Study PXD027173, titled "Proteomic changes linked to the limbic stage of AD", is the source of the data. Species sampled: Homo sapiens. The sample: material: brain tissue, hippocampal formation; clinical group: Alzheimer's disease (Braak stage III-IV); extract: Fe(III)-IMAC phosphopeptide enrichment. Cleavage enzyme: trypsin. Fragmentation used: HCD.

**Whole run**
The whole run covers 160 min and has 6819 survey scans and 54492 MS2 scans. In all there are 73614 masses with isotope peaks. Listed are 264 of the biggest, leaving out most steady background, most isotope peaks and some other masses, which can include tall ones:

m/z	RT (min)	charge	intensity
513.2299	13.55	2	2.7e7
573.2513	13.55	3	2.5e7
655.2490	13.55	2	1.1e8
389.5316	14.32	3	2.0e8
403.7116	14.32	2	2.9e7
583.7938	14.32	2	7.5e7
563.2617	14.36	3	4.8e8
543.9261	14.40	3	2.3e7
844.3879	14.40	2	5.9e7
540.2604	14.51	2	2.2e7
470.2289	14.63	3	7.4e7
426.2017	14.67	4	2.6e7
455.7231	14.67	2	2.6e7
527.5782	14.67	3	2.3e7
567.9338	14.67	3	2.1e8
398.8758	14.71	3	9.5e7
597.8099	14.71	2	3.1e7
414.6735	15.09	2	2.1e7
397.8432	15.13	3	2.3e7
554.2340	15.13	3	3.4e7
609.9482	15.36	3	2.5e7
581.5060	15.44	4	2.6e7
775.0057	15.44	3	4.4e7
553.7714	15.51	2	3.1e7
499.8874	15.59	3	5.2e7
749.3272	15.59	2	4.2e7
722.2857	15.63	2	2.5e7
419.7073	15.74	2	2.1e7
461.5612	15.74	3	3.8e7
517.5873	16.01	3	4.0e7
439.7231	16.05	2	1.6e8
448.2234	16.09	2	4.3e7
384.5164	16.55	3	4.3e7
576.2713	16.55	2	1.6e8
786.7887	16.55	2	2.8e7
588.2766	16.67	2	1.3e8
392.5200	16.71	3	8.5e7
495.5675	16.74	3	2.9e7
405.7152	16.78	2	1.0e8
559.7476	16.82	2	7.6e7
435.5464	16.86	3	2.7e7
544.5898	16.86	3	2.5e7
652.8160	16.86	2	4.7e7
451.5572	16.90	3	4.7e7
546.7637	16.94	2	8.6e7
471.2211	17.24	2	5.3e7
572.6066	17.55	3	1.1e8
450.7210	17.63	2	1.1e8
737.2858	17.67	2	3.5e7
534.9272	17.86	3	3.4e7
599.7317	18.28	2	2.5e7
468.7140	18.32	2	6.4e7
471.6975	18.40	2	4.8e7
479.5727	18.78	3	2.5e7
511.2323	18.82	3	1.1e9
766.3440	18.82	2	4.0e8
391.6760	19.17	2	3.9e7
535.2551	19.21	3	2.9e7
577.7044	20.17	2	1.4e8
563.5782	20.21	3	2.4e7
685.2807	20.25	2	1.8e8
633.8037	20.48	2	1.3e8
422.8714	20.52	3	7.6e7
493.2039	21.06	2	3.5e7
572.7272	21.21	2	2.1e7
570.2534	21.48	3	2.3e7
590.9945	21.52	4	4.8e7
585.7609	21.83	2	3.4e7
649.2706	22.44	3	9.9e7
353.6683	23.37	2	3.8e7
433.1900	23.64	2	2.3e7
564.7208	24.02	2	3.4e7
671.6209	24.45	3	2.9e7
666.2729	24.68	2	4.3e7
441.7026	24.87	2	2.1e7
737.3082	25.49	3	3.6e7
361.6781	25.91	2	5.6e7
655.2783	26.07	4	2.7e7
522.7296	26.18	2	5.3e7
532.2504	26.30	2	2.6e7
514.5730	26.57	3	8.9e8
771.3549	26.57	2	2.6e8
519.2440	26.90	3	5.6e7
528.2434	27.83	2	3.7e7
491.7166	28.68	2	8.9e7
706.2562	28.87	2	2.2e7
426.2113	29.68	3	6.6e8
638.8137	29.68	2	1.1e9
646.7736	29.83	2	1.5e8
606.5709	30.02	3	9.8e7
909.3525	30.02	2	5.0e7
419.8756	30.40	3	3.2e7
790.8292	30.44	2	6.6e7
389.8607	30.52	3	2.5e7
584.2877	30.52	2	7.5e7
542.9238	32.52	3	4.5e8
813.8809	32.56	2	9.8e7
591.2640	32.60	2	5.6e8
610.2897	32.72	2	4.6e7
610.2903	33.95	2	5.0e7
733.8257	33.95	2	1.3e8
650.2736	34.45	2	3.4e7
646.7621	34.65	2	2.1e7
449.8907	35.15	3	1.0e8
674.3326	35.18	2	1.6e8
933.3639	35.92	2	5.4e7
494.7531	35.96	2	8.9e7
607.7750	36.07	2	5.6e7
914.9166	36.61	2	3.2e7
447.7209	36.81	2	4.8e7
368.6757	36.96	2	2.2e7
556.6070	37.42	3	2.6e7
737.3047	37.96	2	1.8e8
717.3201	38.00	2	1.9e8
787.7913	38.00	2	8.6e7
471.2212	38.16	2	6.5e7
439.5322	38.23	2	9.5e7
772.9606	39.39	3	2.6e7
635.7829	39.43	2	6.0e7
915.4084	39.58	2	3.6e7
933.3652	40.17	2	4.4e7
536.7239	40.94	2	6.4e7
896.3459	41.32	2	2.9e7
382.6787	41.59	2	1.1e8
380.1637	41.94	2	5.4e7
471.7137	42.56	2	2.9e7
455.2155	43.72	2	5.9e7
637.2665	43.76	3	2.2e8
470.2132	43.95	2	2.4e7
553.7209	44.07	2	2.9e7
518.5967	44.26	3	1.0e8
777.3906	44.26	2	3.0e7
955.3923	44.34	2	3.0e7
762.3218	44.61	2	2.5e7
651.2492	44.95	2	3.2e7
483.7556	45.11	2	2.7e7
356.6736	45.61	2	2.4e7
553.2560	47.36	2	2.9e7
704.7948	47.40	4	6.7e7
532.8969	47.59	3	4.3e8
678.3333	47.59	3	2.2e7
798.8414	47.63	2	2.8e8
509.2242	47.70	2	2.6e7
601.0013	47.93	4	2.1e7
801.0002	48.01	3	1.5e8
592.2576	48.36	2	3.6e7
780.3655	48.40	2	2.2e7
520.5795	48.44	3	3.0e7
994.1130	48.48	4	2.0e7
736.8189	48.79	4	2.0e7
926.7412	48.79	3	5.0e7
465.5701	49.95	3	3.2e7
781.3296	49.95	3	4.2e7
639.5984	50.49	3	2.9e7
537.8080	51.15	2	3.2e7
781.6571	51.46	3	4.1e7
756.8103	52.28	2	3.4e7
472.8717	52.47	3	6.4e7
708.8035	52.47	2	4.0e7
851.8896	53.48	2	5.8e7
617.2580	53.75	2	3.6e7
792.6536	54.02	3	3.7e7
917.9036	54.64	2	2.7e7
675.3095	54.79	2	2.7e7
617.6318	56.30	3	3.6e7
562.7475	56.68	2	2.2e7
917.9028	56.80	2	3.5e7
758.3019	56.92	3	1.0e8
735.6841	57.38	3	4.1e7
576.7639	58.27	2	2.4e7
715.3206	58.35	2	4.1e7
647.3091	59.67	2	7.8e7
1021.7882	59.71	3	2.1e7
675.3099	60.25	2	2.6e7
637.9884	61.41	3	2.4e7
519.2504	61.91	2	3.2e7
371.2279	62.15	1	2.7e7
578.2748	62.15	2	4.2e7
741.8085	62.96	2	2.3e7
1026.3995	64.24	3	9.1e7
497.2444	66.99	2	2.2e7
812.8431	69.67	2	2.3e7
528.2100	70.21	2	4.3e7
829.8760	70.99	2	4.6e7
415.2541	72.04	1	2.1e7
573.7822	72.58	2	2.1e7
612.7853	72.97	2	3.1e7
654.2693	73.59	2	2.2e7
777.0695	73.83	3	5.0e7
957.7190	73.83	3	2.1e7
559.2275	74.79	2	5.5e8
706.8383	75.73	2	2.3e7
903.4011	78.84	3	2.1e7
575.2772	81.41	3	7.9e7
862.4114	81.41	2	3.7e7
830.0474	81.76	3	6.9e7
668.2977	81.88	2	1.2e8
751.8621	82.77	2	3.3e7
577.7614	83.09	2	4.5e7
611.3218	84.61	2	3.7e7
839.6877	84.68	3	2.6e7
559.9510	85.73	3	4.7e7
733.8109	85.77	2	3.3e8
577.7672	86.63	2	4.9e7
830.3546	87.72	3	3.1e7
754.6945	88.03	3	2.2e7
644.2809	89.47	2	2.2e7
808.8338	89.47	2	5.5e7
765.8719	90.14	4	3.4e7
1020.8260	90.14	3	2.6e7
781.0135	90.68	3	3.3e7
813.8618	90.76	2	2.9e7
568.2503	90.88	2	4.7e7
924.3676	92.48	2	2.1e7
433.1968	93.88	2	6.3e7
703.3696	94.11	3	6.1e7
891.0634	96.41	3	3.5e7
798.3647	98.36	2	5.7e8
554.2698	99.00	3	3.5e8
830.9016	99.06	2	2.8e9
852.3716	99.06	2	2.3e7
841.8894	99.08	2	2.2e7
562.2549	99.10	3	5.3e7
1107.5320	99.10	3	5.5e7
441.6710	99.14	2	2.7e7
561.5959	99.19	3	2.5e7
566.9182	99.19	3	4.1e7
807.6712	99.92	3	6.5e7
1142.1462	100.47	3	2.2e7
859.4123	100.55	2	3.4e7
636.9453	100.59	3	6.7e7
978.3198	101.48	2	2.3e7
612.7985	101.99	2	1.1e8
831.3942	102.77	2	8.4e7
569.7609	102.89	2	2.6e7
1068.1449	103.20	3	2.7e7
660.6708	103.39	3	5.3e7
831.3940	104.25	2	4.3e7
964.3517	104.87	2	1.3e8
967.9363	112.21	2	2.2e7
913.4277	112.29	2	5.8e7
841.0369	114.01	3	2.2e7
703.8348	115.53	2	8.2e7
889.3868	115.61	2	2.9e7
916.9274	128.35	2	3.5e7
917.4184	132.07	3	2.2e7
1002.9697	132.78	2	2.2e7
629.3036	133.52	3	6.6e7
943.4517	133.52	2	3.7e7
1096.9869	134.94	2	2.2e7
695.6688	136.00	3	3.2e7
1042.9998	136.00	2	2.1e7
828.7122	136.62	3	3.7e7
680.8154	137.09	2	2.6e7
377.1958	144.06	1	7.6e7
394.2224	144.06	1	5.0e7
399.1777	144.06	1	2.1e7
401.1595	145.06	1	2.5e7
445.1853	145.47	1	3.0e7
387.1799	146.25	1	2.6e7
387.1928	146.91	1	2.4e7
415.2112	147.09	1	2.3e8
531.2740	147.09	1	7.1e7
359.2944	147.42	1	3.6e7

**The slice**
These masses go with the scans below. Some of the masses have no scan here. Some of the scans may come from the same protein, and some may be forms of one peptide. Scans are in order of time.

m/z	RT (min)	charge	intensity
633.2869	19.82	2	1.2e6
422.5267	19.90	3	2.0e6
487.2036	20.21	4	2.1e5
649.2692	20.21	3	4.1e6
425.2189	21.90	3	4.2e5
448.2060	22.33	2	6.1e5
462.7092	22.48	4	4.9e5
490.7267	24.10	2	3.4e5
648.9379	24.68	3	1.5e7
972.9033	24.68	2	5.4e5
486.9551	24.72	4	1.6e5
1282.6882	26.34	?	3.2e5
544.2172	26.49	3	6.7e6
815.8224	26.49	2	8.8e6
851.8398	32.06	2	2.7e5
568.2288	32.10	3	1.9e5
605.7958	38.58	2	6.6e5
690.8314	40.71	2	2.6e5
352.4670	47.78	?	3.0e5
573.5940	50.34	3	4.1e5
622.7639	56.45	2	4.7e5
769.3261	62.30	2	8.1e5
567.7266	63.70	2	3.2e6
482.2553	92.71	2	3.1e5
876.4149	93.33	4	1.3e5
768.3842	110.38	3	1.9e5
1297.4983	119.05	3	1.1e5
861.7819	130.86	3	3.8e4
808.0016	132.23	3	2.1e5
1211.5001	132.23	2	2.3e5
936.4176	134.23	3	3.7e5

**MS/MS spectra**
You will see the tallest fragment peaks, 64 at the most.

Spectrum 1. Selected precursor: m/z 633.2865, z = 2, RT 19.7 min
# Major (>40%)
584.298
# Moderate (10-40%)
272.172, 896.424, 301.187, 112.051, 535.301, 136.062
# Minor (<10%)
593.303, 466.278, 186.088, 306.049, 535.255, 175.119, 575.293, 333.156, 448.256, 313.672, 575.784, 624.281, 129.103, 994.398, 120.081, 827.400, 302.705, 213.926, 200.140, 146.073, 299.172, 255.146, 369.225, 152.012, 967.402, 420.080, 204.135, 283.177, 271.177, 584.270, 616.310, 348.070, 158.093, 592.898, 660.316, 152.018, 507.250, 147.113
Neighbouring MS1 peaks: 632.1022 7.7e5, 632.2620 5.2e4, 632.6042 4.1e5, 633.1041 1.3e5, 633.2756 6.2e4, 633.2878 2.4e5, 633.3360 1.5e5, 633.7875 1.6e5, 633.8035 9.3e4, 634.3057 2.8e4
Leading candidate: GGALQDRES(+79.97)PR
Est. probability: 99%
Alternative assignments: n/a
Assigned peaks: a3 158.093, y1 175.119, b3 186.088, y2-NH3 255.146, a4 271.177, y2 272.172, b4 299.172, y5-H3PO4++ 313.672, prec-H3PO4++ 584.298, prec-H2O++ 624.281, b8 827.400, b9-H3PO4 896.424, y7 967.402, b9 994.398

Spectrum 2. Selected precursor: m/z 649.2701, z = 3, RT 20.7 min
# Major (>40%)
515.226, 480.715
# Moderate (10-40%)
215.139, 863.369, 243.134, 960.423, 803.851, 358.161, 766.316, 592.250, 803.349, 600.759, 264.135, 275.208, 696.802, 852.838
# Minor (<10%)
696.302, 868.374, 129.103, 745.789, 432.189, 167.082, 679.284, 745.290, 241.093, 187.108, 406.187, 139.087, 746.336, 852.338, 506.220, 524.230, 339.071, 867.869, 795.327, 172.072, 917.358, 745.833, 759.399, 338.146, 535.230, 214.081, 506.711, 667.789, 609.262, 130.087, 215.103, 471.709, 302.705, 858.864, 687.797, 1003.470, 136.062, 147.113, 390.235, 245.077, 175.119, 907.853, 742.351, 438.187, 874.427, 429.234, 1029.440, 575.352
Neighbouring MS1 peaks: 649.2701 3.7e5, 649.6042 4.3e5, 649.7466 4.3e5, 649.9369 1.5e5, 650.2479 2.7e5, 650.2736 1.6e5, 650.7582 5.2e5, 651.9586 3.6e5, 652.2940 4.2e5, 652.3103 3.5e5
Leading candidate: IEDVGSDEEDDS(+79.97)GKDKK
Est. probability: 98%
Alternative assignments: n/a
Assigned peaks: y1-H2O 129.103, y1-NH3 130.087, y1 147.113, y3-NH3++ 187.108, a2 215.139, b2 243.134, y2 275.208, b3 358.161, y3 390.235, y5 575.352, y12-H3PO4++ 667.789, y13-H3PO4++ 696.302, y13-H3PO4++ isotope 696.802, y6 742.351, y13++ 745.290, y13++ isotope 745.789, y14-H3PO4++ 745.833, y14-H3PO4++ isotope 746.336, y7-H3PO4 759.399, y15-H3PO4++ 803.349, y15-H3PO4++ isotope 803.851, y15++ 852.338, y15++ isotope 852.838, y16-H3PO4++ 867.869, y16-H3PO4++ isotope 868.374, y8-H3PO4 874.427, y16-H2O++ 907.853, y9-H3PO4 1003.470

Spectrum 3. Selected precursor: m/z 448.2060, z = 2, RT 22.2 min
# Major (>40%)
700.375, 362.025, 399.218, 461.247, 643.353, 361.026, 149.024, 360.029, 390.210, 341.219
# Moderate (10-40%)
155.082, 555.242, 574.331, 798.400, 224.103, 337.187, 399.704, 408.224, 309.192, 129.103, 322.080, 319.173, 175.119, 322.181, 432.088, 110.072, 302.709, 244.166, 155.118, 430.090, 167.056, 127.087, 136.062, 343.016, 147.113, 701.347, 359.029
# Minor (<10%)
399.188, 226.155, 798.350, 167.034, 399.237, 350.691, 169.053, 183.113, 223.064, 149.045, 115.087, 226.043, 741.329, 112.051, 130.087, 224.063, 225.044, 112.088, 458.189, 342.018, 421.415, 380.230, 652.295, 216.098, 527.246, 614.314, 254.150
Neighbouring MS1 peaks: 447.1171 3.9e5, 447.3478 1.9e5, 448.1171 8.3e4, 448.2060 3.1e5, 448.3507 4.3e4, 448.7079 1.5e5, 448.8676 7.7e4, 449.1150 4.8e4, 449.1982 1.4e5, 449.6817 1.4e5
Leading candidate: PGS(+79.97)LAAGSR
Est. probability: 99%
Alternative assignments: n/a
Assigned peaks: imm(R-NH3) 112.088, a2 127.087, b2 155.082, y1 175.119, internal AGS 216.098, b3-H3PO4 224.103, y3 319.173, b3 322.080, y7-H3PO4++ 322.181, b4-H3PO4 337.187, y8-H3PO4++ 350.691, y4 390.210, prec-H3PO4++ 399.218, b5-H3PO4 408.224, y5 461.247, y6 574.331, y7-H3PO4 643.353, y8-H3PO4 700.375, y7 741.329, y8 798.350

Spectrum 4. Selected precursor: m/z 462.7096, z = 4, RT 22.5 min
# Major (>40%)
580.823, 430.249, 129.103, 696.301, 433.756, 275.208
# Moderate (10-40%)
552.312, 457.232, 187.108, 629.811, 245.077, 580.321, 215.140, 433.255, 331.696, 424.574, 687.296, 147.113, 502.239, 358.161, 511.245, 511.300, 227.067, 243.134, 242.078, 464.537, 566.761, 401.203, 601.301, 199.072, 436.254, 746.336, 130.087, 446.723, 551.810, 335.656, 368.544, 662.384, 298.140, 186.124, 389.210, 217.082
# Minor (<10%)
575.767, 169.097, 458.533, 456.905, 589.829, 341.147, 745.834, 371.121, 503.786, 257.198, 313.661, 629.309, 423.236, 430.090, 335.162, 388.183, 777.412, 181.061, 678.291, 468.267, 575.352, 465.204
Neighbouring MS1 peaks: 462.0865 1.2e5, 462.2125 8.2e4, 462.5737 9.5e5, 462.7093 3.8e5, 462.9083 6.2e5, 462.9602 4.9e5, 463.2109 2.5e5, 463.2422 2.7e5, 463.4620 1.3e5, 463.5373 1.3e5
Against scan 2, this peptide measures about 97.98 Da lighter. Shared peaks include that scan's b2, b3, y1, y2 and y5. Shifted by that mass, divided by the ion's charge: scan 2's y13++ to 696.301.
Leading candidate: IEDVGS(-18.01)DEEDDSGKDKK
Est. probability: 65%
Alternative assignments: IEDVGSDEE(-18.01)DDSGKDKK (prob. 5%); IEDVGSDE(-18.01)EDDSGKDKK (prob. 5%); IEDVGSD(-18.01)EEDDSGKDKK (prob. 5%)
Assigned peaks (first sequence): y1-H2O 129.103, y1-NH3 130.087, y1 147.113, y3-NH3++ 187.108, a2 215.140, internal GS(-18.01)D 242.078, b2 243.134, y2-H2O 257.198, y2 275.208, y6++ 331.696, internal DVGS(-18.01) 341.147, b3 358.161, internal GS(-18.01)DE 371.121, internal DSGK 388.183, y7++ 389.210, y8++ 446.723, b4 457.232, y13+++ 464.537, y9-H2O++ 502.239, y9++ 511.245, y10-H2O++ 566.761, y5 575.352, y10++ 575.767, y6 662.384, y13-H2O++ 687.296, y13++ 696.301, y14++ 745.834, y14++ isotope 746.336, y7 777.412

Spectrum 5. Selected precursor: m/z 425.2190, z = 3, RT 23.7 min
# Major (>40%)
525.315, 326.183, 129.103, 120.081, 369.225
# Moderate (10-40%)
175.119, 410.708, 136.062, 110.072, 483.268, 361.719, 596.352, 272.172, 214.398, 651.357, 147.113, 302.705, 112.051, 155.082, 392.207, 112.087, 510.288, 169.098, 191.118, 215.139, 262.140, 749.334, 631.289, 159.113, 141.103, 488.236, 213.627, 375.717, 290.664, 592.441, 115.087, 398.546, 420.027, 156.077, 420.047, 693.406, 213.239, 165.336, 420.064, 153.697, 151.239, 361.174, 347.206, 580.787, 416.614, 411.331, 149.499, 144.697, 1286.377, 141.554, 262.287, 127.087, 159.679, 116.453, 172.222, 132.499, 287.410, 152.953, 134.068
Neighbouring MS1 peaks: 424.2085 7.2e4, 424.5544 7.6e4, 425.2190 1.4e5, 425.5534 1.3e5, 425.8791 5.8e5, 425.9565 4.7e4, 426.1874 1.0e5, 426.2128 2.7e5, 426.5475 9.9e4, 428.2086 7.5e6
Leading candidate: RKS(+79.97)EPAVGPPR
Est. probability: 99%
Alternative assignments: n/a
Assigned peaks: imm(R-NH3) 112.087, y1 175.119, y4++ 213.627, y2 272.172, b5-H3PO4++ 290.664, b6-H3PO4++ 326.183, y7++ 347.206, y3 369.225, b7-H3PO4++ 375.717, b4-H3PO4 483.268, y10-H3PO4++ 510.288, y5 525.315, y6 596.352, b6-H3PO4 651.357, y7 693.406, b6 749.334

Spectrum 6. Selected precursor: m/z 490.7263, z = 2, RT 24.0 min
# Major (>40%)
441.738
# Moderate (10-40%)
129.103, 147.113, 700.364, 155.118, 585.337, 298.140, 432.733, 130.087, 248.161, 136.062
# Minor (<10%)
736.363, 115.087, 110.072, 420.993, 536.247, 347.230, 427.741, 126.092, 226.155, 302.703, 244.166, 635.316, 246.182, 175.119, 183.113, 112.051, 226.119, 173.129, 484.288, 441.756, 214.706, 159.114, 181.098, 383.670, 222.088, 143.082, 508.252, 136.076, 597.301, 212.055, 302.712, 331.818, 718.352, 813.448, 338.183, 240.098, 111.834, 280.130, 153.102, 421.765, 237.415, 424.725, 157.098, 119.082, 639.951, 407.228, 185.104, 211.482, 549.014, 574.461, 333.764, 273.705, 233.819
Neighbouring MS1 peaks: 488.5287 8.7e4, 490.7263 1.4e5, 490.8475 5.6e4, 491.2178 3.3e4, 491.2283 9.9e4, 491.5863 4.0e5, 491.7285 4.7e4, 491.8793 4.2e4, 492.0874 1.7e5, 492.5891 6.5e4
Leading candidate: S(+79.97)LDTHVTK
Est. probability: 99%
Alternative assignments: n/a
Assigned peaks: imm(H) 110.072, y1-H2O 129.103, y1-NH3 130.087, y1 147.113, b2-H3PO4 183.113, y2 248.161, b3-H3PO4 298.140, internal THV 338.183, y3 347.230, y7++ 407.228, prec-H3PO4++ 441.738, y4 484.288, b5-H3PO4 536.247, y5 585.337, b6-H3PO4 635.316, y6 700.364, b7-H3PO4 736.363, y7 813.448

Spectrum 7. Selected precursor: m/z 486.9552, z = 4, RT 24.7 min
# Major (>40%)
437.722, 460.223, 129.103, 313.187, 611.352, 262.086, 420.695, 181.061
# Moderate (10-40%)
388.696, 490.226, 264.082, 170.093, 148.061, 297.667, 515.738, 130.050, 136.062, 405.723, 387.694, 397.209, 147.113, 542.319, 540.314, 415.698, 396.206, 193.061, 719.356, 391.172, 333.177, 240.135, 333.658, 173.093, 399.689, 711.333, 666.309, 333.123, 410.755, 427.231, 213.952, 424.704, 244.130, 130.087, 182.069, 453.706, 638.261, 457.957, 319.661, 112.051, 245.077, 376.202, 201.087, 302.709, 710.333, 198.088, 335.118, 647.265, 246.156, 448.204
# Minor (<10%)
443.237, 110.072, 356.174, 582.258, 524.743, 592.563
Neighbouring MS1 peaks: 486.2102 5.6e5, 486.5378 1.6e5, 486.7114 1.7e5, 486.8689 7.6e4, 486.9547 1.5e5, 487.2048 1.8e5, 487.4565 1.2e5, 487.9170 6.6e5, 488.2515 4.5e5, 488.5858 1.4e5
Leading candidate: EKEIS(+79.97)DDEAEEEKGEK
Est. probability: 90%
Alternative assignments: n/a
Assigned peaks: y1-H2O 129.103, y1-NH3 130.087, y1 147.113, b2-H2O 240.135, y3 333.177, y7-H2O++ 415.698, y7++ 424.704, y8++ 460.223, y9-H2O++ 515.738, y9++ 524.743, y10++ 582.258, y6 719.356

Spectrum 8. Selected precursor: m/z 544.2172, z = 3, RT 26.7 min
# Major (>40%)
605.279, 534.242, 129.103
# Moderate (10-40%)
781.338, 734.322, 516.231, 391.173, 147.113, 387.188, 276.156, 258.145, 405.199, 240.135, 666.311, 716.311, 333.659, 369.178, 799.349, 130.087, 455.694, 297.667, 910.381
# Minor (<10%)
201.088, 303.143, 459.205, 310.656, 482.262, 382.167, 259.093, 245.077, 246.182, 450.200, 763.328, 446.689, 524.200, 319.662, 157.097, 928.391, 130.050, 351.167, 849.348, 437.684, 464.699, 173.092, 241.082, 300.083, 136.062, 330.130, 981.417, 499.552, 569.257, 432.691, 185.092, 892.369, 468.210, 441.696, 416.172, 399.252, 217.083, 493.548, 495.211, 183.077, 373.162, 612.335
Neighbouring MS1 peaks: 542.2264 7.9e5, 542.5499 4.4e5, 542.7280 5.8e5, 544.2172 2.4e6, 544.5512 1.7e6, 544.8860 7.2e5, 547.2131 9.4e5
Compared with scan 7, this peptide measures about 314.16 Da lighter. Shared peaks include scan 7's y1. Shifted by that mass, divided by the ion's charge: that scan's y6 to 405.199 (y3 here), y8++ to 303.143 (y5++ here).
Leading candidate: EKEIS(+79.97)DDEAEEEK
Est. probability: 99%
Alternative assignments: n/a
Assigned peaks: y1-H2O 129.103, y1-NH3 130.087, y1 147.113, internal EA-CO 173.092, internal EA-H2O 183.077, b3-H2O++ 185.092, internal EA 201.088, internal DE-CO 217.083, b2-H2O 240.135, internal EE-H2O 241.082, internal DE 245.077, b2 258.145, internal EE 259.093, y2 276.156, y5++ 303.143, internal EAE 330.130, b3-H2O 369.178, b3 387.188, y3 405.199, y7-H2O++ 416.172, b8-H3PO4++ 464.699, b4-H2O 482.262, y4-H2O 516.231, y4 534.242, y5 605.279, y6-H2O 716.311, y6 734.322, b7-H3PO4 799.349, y7 849.348, b8-H3PO4 928.391

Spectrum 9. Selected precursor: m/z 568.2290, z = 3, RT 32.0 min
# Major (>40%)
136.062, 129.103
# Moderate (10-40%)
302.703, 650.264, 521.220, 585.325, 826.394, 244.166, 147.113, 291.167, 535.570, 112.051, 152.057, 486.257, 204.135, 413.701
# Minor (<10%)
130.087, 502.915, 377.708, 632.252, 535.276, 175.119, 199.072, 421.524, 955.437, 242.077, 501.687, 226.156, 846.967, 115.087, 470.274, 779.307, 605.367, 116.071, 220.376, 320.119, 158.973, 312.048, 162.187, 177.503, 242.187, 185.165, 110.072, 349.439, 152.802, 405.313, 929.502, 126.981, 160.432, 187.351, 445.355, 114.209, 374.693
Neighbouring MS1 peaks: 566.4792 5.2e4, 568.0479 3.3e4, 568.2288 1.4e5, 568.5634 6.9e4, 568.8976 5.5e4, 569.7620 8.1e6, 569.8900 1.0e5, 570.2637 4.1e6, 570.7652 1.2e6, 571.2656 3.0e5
Leading candidate: KIEDVGS(+79.97)DEEDDSGK
Est. probability: 99%
Alternative assignments: n/a
Assigned peaks: y1-H2O 129.103, y1-NH3 130.087, y1 147.113, y2 204.135, b2 242.187, y3 291.167, b8-H3PO4++ 413.701, b4 486.257, y5 521.220, prec-H3PO4+++ 535.570, b5 585.325, y6-H2O 632.252, y6 650.264, y7 779.307, b8-H3PO4 826.394, b9-H3PO4 955.437

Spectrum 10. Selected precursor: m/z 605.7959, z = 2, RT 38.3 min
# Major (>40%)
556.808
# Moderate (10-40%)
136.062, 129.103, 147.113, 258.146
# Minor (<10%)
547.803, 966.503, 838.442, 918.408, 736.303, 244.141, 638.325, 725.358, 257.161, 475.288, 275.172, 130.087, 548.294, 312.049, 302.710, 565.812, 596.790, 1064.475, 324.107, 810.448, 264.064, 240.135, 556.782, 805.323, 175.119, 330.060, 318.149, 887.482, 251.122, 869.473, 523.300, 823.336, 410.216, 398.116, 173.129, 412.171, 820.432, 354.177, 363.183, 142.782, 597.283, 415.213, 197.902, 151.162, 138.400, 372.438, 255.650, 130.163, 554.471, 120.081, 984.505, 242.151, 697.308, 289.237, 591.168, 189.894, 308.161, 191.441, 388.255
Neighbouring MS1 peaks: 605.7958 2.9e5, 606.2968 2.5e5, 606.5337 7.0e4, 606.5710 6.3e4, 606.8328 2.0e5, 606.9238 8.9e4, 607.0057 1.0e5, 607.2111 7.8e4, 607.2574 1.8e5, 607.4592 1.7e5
Leading candidate: RS(+79.97)PSIDSIQK
Est. probability: 85%
Alternative assignments: RSPS(+79.97)IDSIQK (prob. 10%)
Assigned peaks (first sequence): y1-H2O 129.103, y1-NH3 130.087, y1 147.113, internal IQ 242.151, y2-H2O 257.161, y2-NH3 258.146, y2 275.172, b2 324.107, b7-H3PO4++ 363.183, y3 388.255, b4-H3PO4 410.216, b7++ 412.171, y4 475.288, b5-H3PO4 523.300, prec-H3PO4++ 556.808, prec-H2O++ 596.790, prec-NH3++ 597.283, b6-H3PO4 638.325, b7-H3PO4 725.358, b6 736.303, b7-H2O 805.323, b7 823.336, b8-H3PO4 838.442, y8-H2O 869.473, y8 887.482, b8-H2O 918.408, b9-H3PO4 966.503, b9 1064.475

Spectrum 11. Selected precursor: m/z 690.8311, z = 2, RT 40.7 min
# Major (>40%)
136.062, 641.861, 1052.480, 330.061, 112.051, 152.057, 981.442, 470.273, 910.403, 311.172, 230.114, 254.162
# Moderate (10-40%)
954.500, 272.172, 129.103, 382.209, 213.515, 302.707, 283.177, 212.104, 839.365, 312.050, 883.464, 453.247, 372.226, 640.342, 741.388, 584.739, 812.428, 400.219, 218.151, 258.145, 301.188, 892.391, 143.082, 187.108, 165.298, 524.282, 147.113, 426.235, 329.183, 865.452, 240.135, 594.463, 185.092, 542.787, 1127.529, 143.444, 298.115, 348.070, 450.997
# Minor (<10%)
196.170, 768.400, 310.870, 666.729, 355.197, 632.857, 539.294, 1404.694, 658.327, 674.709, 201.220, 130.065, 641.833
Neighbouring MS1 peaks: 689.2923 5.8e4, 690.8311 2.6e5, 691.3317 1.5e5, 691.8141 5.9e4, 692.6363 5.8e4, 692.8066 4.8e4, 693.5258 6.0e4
Leading candidate: AASVAAATTS(+79.97)PTPR
Est. probability: 95%
Alternative assignments: n/a
Assigned peaks: b2 143.082, internal SV 187.108, b3-H2O 212.104, b3 230.114, internal ASV-H2O 240.135, y2-H2O 254.162, internal ASV 258.145, y2 272.172, a4 301.188, b4-H2O 311.172, b4 329.183, a5 372.226, b5-H2O 382.209, b5 400.219, b6-H2O 453.247, y4 470.273, b7-H2O 524.282, y5-H3PO4 539.294, y6-H3PO4 640.342, y7-H3PO4 741.388, y8-H3PO4 812.428, y7 839.365, y9-H3PO4 883.464, y8-H2O 892.391, y8 910.403, y10-H3PO4 954.500, y9 981.442, y10 1052.480

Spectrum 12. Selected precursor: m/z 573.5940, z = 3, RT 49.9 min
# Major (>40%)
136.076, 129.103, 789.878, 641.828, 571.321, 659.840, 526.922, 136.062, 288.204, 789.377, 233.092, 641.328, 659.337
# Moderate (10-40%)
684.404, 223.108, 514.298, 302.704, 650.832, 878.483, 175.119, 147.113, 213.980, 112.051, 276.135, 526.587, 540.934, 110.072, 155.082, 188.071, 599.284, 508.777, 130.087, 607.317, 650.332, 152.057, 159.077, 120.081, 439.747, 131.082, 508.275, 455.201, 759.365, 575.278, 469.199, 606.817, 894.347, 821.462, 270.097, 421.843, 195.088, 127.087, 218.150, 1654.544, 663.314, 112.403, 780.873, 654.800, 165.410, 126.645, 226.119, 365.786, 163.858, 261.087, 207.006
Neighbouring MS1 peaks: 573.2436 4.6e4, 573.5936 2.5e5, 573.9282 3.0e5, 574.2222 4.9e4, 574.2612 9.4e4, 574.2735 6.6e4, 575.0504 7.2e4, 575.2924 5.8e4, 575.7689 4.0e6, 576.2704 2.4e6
Leading candidate: ASYSS(+79.97)QHGHLGPELR
Est. probability: 90%
Alternative assignments: ASYS(+79.97)SQHGHLGPELR (prob. 5%)
Assigned peaks (first sequence): imm(H) 110.072, a2 131.082, imm(Y) 136.076, b2 159.077, y1 175.119, y2 288.204, y8++ 439.747, b9-H3PO4++ 469.199, y9++ 508.275, y9++ isotope 508.777, y4 514.298, prec-H3PO4+++ 540.934, y5 571.321, y11-H3PO4++ 606.817, y11-H3PO4++ isotope 607.317, y12-H3PO4++ 650.332, y12-H3PO4++ isotope 650.832, y6 684.404, y7 821.462, y8 878.483

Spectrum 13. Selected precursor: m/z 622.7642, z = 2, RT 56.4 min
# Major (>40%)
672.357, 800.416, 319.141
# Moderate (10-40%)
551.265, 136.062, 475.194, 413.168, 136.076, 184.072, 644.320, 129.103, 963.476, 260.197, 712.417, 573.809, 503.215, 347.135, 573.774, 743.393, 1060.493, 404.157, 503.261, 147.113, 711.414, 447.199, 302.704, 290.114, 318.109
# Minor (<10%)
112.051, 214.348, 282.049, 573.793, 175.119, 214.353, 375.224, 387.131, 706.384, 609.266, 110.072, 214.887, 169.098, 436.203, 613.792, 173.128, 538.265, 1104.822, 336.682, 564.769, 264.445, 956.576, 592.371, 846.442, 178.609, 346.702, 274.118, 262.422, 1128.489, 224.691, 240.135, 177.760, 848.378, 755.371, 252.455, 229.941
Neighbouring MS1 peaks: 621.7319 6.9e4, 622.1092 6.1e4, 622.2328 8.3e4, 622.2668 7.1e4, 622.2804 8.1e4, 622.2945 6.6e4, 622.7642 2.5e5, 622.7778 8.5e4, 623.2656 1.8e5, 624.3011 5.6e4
Leading candidate: NS(+79.97)YGAPAEDIK
Est. probability: 99%
Alternative assignments: n/a
Assigned peaks: y1-H2O 129.103, imm(Y) 136.076, y1 147.113, internal AP 169.098, b2-H3PO4 184.072, internal APA 240.135, y2 260.197, b2 282.049, y6++ 336.682, b3-H3PO4 347.135, y3 375.224, b4-H3PO4 404.157, internal PAED 413.168, b5-H3PO4 475.194, prec-H3PO4++ 573.774, y6 672.357, y7 743.393, y8 800.416, y9 963.476

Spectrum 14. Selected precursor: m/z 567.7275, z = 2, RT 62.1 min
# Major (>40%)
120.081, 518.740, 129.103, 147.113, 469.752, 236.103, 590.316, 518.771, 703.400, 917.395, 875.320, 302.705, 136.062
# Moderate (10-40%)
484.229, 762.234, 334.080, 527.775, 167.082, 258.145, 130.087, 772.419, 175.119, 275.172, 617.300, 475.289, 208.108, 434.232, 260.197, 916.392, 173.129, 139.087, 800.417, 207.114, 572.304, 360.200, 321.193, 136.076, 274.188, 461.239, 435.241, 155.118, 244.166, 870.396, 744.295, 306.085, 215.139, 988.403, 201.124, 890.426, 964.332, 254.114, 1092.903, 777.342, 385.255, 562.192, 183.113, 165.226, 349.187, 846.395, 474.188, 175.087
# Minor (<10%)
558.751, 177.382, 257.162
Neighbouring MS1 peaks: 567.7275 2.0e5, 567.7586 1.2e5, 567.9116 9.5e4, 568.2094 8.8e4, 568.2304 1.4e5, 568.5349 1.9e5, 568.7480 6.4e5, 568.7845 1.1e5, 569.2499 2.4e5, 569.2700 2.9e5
Relative to scan 10, this peptide measures about 76.14 Da lighter. Shared peaks include that scan's y1, y2 and y4.
Leading candidate: S(+79.97)PS(+79.97)IDSIQK
Est. probability: 99%
Alternative assignments: n/a
Assigned peaks: y1-H2O 129.103, y1-NH3 130.087, y1 147.113, b2-H3PO4 167.082, y2-H2O 257.162, y2-NH3 258.145, y2 275.172, b3-H3PO4 334.080, y8-H3PO4++ 435.241, y4 475.289, y8++ 484.229, prec-H3PO4++ 518.740, b5-H3PO4 562.192, y5-H2O 572.304, y5 590.316, y6 703.400, y7-H3PO4 772.419, y7 870.396

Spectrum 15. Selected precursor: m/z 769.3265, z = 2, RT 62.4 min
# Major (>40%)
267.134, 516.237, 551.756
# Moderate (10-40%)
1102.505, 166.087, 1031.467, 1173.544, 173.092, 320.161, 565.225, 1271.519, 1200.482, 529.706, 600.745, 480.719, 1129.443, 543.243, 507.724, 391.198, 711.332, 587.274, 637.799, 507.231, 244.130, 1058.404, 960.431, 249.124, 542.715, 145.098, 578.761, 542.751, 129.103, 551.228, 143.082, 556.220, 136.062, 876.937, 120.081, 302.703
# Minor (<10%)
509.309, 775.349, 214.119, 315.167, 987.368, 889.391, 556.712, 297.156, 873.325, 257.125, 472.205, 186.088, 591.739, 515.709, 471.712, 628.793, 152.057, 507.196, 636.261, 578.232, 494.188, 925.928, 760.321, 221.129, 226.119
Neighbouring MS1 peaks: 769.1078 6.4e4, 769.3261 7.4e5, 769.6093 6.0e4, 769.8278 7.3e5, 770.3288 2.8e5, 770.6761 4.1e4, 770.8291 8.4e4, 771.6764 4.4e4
Leading candidate: TGS(+79.97)QHGPQNAAAATF
Est. probability: 55%
Alternative assignments: T(+79.97)GSQHGPQNAAAATF (prob. 45%)
Assigned peaks (first sequence): imm(F) 120.081, internal AA 143.082, internal AT-CO 145.098, y1 166.087, internal AT 173.092, internal NA 186.088, internal AAA 214.119, internal PQ 226.119, internal AAT 244.130, y2-H2O 249.124, internal NAA 257.125, y2 267.134, internal AAAT 315.167, y3-H2O 320.161, y4-H2O 391.198, b10-H3PO4++ 480.719, b9++ 494.188, b11-H3PO4++ 516.237, b10++ 529.706, b12-H3PO4++ 551.756, b11-H2O++ 556.220, b11-NH3++ 556.712, b11++ 565.225, b13-H3PO4++ 587.274, b12-H2O++ 591.739, b12++ 600.745, b13++ 636.261, b14-H3PO4++ 637.799, prec-H2O++ 760.321, b8-H3PO4 775.349, b8 873.325, b9-H3PO4 889.391, b10-H3PO4 960.431, b9 987.368, b11-H3PO4 1031.467, b10 1058.404, b12-H3PO4 1102.505, b11 1129.443, b13-H3PO4 1173.544, b12 1200.482, b13 1271.519

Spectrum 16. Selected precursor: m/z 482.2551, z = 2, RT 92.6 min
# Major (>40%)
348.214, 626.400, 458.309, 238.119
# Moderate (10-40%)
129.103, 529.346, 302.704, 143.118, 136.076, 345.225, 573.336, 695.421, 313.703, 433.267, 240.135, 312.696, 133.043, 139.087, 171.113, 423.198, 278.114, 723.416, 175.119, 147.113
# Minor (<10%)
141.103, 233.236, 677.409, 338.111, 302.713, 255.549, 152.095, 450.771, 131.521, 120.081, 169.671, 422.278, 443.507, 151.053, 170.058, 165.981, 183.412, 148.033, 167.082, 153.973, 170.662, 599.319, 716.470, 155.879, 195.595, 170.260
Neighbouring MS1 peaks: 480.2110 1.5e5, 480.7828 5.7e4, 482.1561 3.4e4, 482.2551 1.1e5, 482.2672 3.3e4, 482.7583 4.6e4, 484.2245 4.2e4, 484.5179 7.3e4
Leading candidate: GLS(+79.97)PALGLR
Est. probability: 99%
Alternative assignments: n/a
Assigned peaks: a2 143.118, b2 171.113, y1 175.119, b3-H3PO4 240.135, y6++ 313.703, b3 338.111, y3 345.225, y7-H3PO4++ 348.214, prec-H3PO4++ 433.267, y4 458.309, y5 529.346, y6 626.400, y7-H3PO4 695.421

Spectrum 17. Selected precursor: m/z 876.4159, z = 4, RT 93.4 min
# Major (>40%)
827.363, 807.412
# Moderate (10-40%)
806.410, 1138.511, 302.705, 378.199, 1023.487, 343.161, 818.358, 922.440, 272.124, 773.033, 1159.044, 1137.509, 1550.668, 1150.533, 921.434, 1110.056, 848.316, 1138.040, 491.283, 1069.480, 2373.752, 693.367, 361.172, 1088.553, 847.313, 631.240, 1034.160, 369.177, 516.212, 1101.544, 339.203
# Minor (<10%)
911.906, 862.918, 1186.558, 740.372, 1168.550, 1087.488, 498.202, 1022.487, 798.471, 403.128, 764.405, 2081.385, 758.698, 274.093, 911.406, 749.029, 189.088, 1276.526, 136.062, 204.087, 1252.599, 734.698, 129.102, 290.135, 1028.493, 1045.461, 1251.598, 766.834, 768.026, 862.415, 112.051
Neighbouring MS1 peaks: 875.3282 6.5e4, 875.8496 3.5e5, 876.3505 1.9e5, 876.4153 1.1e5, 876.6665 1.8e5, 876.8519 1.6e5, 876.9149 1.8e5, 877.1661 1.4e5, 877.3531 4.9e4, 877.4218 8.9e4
Leading candidate: TSTAPSSPGVDSVPLQ(+0.98)RT(+79.97)GSQHGPQNAAAATFQR
Est. probability: 30%
Alternative assignments: TSTAPSSPGVDSVPLQRT(+79.97)GSQHGPQN(+0.98)AAAATFQR (prob. 20%); TSTAPSSPGVDSVPLQRT(+79.97)GSQ(+0.98)HGPQNAAAATFQR (prob. 5%)
Assigned peaks (first sequence): b2 189.088, b3-H2O 272.124, b3 290.135, b4-H2O 343.161, b4 361.172, internal PSSP 369.177, y6 693.367, y7 764.405, y21+++ 773.033, y17-H3PO4++ 862.415, y17-H3PO4++ isotope 862.918, y17++ 911.406, y17++ isotope 911.906, y19-NH3++ 1045.461, b12-H2O 1069.480, b12 1087.488, y21-H3PO4++ 1110.056, y21-NH3++ 1150.533, y21++ 1159.044, b13-H2O 1168.550, b13 1186.558

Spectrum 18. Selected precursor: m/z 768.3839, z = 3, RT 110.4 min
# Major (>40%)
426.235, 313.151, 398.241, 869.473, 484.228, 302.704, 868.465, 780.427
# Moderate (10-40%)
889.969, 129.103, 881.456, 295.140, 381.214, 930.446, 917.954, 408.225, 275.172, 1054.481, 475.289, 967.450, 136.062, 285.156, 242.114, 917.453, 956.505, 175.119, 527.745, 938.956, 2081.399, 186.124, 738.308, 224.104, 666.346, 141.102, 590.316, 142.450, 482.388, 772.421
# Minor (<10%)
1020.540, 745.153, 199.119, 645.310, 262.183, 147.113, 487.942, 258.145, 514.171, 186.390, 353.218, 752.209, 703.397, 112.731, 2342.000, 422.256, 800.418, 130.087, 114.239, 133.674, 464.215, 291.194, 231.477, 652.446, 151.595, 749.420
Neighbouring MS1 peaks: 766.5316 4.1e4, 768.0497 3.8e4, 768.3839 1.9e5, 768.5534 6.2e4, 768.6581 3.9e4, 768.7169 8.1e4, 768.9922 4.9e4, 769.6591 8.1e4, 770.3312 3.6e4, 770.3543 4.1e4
Leading candidate: SGPALPPEGTLARSPS(+79.97)IDSIQK as its M+2 isotope
Est. probability: 85%
Alternative assignments: n/a
Assigned peaks: y1-H2O 129.103, y1-NH3 130.087, y1 147.113, b3-H2O 224.104, b3 242.114, y2-NH3 258.145, y2 275.172, a4 285.156, b4-H2O 295.140, b4 313.151, a5 398.241, b5-H2O 408.225, b5 426.235, y4 475.289, y8++ 484.228, y9++ 527.745, y5 590.316, y6 703.397, y7-H3PO4 772.421, y8-H3PO4 869.473, y9-H3PO4 956.505, y8 967.450, b11 1020.540, y9 1054.481

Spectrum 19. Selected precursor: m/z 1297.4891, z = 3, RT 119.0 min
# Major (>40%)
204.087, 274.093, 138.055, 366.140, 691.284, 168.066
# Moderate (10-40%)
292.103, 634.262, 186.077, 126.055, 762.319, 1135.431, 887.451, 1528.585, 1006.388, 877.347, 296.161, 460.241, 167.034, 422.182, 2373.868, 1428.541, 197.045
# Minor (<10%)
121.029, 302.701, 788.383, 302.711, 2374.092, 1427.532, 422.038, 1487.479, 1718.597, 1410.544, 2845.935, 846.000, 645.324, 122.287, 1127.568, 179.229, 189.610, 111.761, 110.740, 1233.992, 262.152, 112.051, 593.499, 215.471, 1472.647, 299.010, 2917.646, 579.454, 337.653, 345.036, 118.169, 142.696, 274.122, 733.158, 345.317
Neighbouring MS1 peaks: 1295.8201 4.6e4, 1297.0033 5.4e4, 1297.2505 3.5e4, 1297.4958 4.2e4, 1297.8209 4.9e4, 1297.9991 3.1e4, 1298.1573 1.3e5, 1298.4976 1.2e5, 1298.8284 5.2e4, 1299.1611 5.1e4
Leading candidate: IEPPTSYVSDGC(+57.02)ADGEES(+79.97)DC(+57.02)LTEYEEDAGPDC(+57.02)SR
Est. probability: 45%
Alternative assignments: IEPPTSYVS(+79.97)DGC(+57.02)ADGEESDC(+57.02)LTEYEEDAGPDC(+57.02)SR (prob. 40%)
Assigned peaks (first sequence): y2 262.152, internal PPT 296.161, y3 422.182, y5 634.262, internal PPTSYV 645.324, y6 691.284, y7 762.319, b7 788.383, y8 877.347, b8 887.451, y9 1006.388, y10 1135.431, y12 1427.532, y12 isotope 1428.541, y13 1528.585, y30-H2O++ 1718.597

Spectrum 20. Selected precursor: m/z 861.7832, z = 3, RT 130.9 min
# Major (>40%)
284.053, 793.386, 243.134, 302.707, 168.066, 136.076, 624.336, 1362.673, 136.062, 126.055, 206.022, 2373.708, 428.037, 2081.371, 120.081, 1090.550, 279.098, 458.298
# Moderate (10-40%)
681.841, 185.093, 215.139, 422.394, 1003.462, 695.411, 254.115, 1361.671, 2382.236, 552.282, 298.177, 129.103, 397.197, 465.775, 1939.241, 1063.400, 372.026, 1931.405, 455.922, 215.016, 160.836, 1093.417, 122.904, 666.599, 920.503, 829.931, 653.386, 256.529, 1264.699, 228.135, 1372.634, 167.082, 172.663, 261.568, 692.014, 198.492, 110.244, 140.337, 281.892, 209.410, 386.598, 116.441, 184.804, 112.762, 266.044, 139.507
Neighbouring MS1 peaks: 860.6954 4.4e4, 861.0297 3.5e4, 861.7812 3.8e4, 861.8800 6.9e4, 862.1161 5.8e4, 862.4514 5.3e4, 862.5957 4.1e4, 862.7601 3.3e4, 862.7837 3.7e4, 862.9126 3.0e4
Leading candidate: IEIPVTPTGQSVPSSPSIPGT(+79.97)PTLK
Est. probability: 90%
Alternative assignments: n/a
Assigned peaks: y1-H2O 129.103, a2 215.139, b2 243.134, y7++ 397.197, y4 458.298, b6 653.386, y7-H3PO4 695.411, y7 793.386, y10 1090.550, y13 1361.671

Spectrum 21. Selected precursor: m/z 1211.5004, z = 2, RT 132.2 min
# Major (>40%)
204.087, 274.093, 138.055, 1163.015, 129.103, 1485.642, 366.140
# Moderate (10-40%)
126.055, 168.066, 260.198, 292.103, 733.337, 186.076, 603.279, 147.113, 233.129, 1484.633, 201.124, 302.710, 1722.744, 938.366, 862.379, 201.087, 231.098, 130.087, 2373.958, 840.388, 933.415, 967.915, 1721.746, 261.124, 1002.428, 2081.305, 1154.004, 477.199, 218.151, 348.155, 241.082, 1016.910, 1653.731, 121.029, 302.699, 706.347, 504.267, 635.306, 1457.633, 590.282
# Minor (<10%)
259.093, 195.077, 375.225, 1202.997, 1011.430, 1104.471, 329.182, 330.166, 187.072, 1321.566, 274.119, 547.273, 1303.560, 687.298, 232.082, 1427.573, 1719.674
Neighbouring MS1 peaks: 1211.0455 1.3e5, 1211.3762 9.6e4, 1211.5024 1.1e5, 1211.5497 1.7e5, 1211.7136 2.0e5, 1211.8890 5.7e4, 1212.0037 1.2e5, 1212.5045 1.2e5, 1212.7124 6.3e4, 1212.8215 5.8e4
Leading candidate: PYSELNYETSHYPAS(+79.97)PDSWV
Est. probability: 90%
Alternative assignments: n/a
Assigned peaks: a2 233.129, b2 261.124, b3 348.155, b4 477.199, b5 590.282, y5 603.279, b6-NH3 687.298, y8-H3PO4 840.388, y8 938.366, prec-NH3++ 1202.997, b11-H2O 1303.560, b11 1321.566, y13-H3PO4 1457.633, b12 1484.633, b15-H3PO4 1721.746, b15-H3PO4 isotope 1722.744

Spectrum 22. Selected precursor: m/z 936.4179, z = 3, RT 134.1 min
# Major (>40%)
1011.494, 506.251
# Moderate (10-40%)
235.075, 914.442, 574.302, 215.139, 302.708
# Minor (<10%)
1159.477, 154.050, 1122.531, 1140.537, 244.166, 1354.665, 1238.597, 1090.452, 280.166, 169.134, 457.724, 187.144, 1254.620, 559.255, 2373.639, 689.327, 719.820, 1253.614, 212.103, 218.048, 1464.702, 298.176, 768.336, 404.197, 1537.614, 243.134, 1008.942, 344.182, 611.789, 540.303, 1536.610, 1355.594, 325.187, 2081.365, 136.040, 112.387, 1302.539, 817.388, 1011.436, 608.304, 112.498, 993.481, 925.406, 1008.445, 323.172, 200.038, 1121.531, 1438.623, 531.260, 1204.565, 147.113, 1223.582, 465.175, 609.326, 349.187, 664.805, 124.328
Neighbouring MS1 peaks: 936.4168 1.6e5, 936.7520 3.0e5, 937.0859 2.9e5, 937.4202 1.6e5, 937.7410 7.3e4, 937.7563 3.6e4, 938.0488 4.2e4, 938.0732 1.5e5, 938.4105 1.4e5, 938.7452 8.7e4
Leading candidate: SM(+15.99)PNLGDDMLS(+79.97)PVTLEPPQN(+0.98)GLC(+57.02)PK
Est. probability: 90%
Alternative assignments: n/a
Assigned peaks: y1 147.113, internal TL-CO 187.144, internal PN 212.103, internal TL 215.139, b2 235.075, internal LE 243.134, y2 244.166, internal PVT-H2O 280.166, internal PVT 298.176, internal PPQ 323.172, internal PNL 325.187, internal TLE 344.182, y3 404.197, y8++ 457.724, internal S(+79.97)PVT 465.175, y9++ 506.251, a5 531.260, internal PVTLE 540.303, b5 559.255, y5 574.302, internal PPQN(+0.98)GL 608.304, y6 689.327, y7 817.388, y8 914.442, y9 1011.494, b10 1090.452, y10-H2O 1122.531, y10 1140.537, b11-H3PO4 1159.477, y11 1253.614, y11 isotope 1254.620, y12 1354.665, b13-H3PO4 1355.594, b14-H2O 1536.610, b14-H2O isotope 1537.614

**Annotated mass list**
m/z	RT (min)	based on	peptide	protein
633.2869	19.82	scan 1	GGALQDRES(+79.97)PR	SORBS2
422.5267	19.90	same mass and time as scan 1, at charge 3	GGALQDRES(+79.97)PR	SORBS2
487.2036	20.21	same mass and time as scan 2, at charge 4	IEDVGSDEEDDS(+79.97)GKDKK	HSP90AB1 (or a close relative)
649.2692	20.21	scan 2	IEDVGSDEEDDS(+79.97)GKDKK	HSP90AB1 (or a close relative)
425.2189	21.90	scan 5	RKS(+79.97)EPAVGPPR	SORBS2
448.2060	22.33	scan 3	PGS(+79.97)LAAGSR	CTNND2
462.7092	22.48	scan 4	IEDVGS(-18.01)DEEDDSGKDKK (site uncertain)	HSP90AB1 (or a close relative)
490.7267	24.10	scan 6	S(+79.97)LDTHVTK	TTLL12
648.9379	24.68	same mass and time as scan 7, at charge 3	EKEIS(+79.97)DDEAEEEKGEK	HSP90AB1
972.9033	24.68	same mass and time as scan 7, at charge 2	EKEIS(+79.97)DDEAEEEKGEK	HSP90AB1
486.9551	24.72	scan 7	EKEIS(+79.97)DDEAEEEKGEK	HSP90AB1
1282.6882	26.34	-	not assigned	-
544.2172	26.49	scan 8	EKEIS(+79.97)DDEAEEEK	HSP90AB1
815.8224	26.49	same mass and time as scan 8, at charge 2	EKEIS(+79.97)DDEAEEEK	HSP90AB1
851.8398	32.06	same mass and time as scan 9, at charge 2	KIEDVGS(+79.97)DEEDDSGK	HSP90AB1 (or a close relative)
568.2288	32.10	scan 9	KIEDVGS(+79.97)DEEDDSGK	HSP90AB1 (or a close relative)
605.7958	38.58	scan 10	RS(+79.97)PSIDSIQK (site uncertain)	CTNND2 (or a close relative)
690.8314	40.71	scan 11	AASVAAATTS(+79.97)PTPR	ZNF652
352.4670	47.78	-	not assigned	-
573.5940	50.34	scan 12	ASYSS(+79.97)QHGHLGPELR (site uncertain)	CTNND2
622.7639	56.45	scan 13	NS(+79.97)YGAPAEDIK	CTNND2
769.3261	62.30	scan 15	TGS(+79.97)QHGPQNAAAATF (site uncertain)	CTNND2
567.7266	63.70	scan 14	S(+79.97)PS(+79.97)IDSIQK	CTNND2 (or a close relative)
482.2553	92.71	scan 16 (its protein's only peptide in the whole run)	GLS(+79.97)PALGLR	CABP1 (rests on one peptide)
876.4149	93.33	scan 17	TSTAPSSPGVDSVPLQ(+0.98)RT(+79.97)GSQHGPQNAAAATFQR (only a guess)	CTNND2, if the peptide is right
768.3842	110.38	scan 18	SGPALPPEGTLARSPS(+79.97)IDSIQK as its M+2 isotope	CTNND2
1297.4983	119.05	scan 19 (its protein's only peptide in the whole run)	IEPPTSYVSDGC(+57.02)ADGEES(+79.97)DC(+57.02)LTEYEEDAGPDC(+57.02)SR (site uncertain)	PNPLA6 (rests on one peptide)
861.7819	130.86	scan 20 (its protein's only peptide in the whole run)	IEIPVTPTGQSVPSSPSIPGT(+79.97)PTLK	PCIF1 (rests on one peptide)
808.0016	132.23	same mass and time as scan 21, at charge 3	PYSELNYETSHYPAS(+79.97)PDSWV	CTNND2
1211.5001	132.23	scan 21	PYSELNYETSHYPAS(+79.97)PDSWV	CTNND2
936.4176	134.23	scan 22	SM(+15.99)PNLGDDMLS(+79.97)PVTLEPPQN(+0.98)GLC(+57.02)PK	SORBS2

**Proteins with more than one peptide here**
- Scans 1, 5 and 22: 3 peptides of Sorbin and SH3 domain-containing protein 2 (SORBS2, O94875). These scans cover residues 257-267, 522-546 and 830-840 of its 1100 residues.
- Scans 2, 4, 7, 8 and 9: 4 peptides of Heat shock protein HSP 90-beta (HSP90AB1, P08238). These scans cover residues 222-237 and 249-266 of its 724 residues. 2 of the peptides could also come from a close relative.
- Scans 3, 10, 12, 13, 14, 15, 18 and 21: 8 peptides of Catenin delta-2 (CTNND2, Q9UQB3). These scans cover residues 388-411, 472-486, 519-540, 1126-1136 and 1206-1225 of its 1225 residues. 2 of the peptides could also come from a close relative. Scan 17 may belong here too.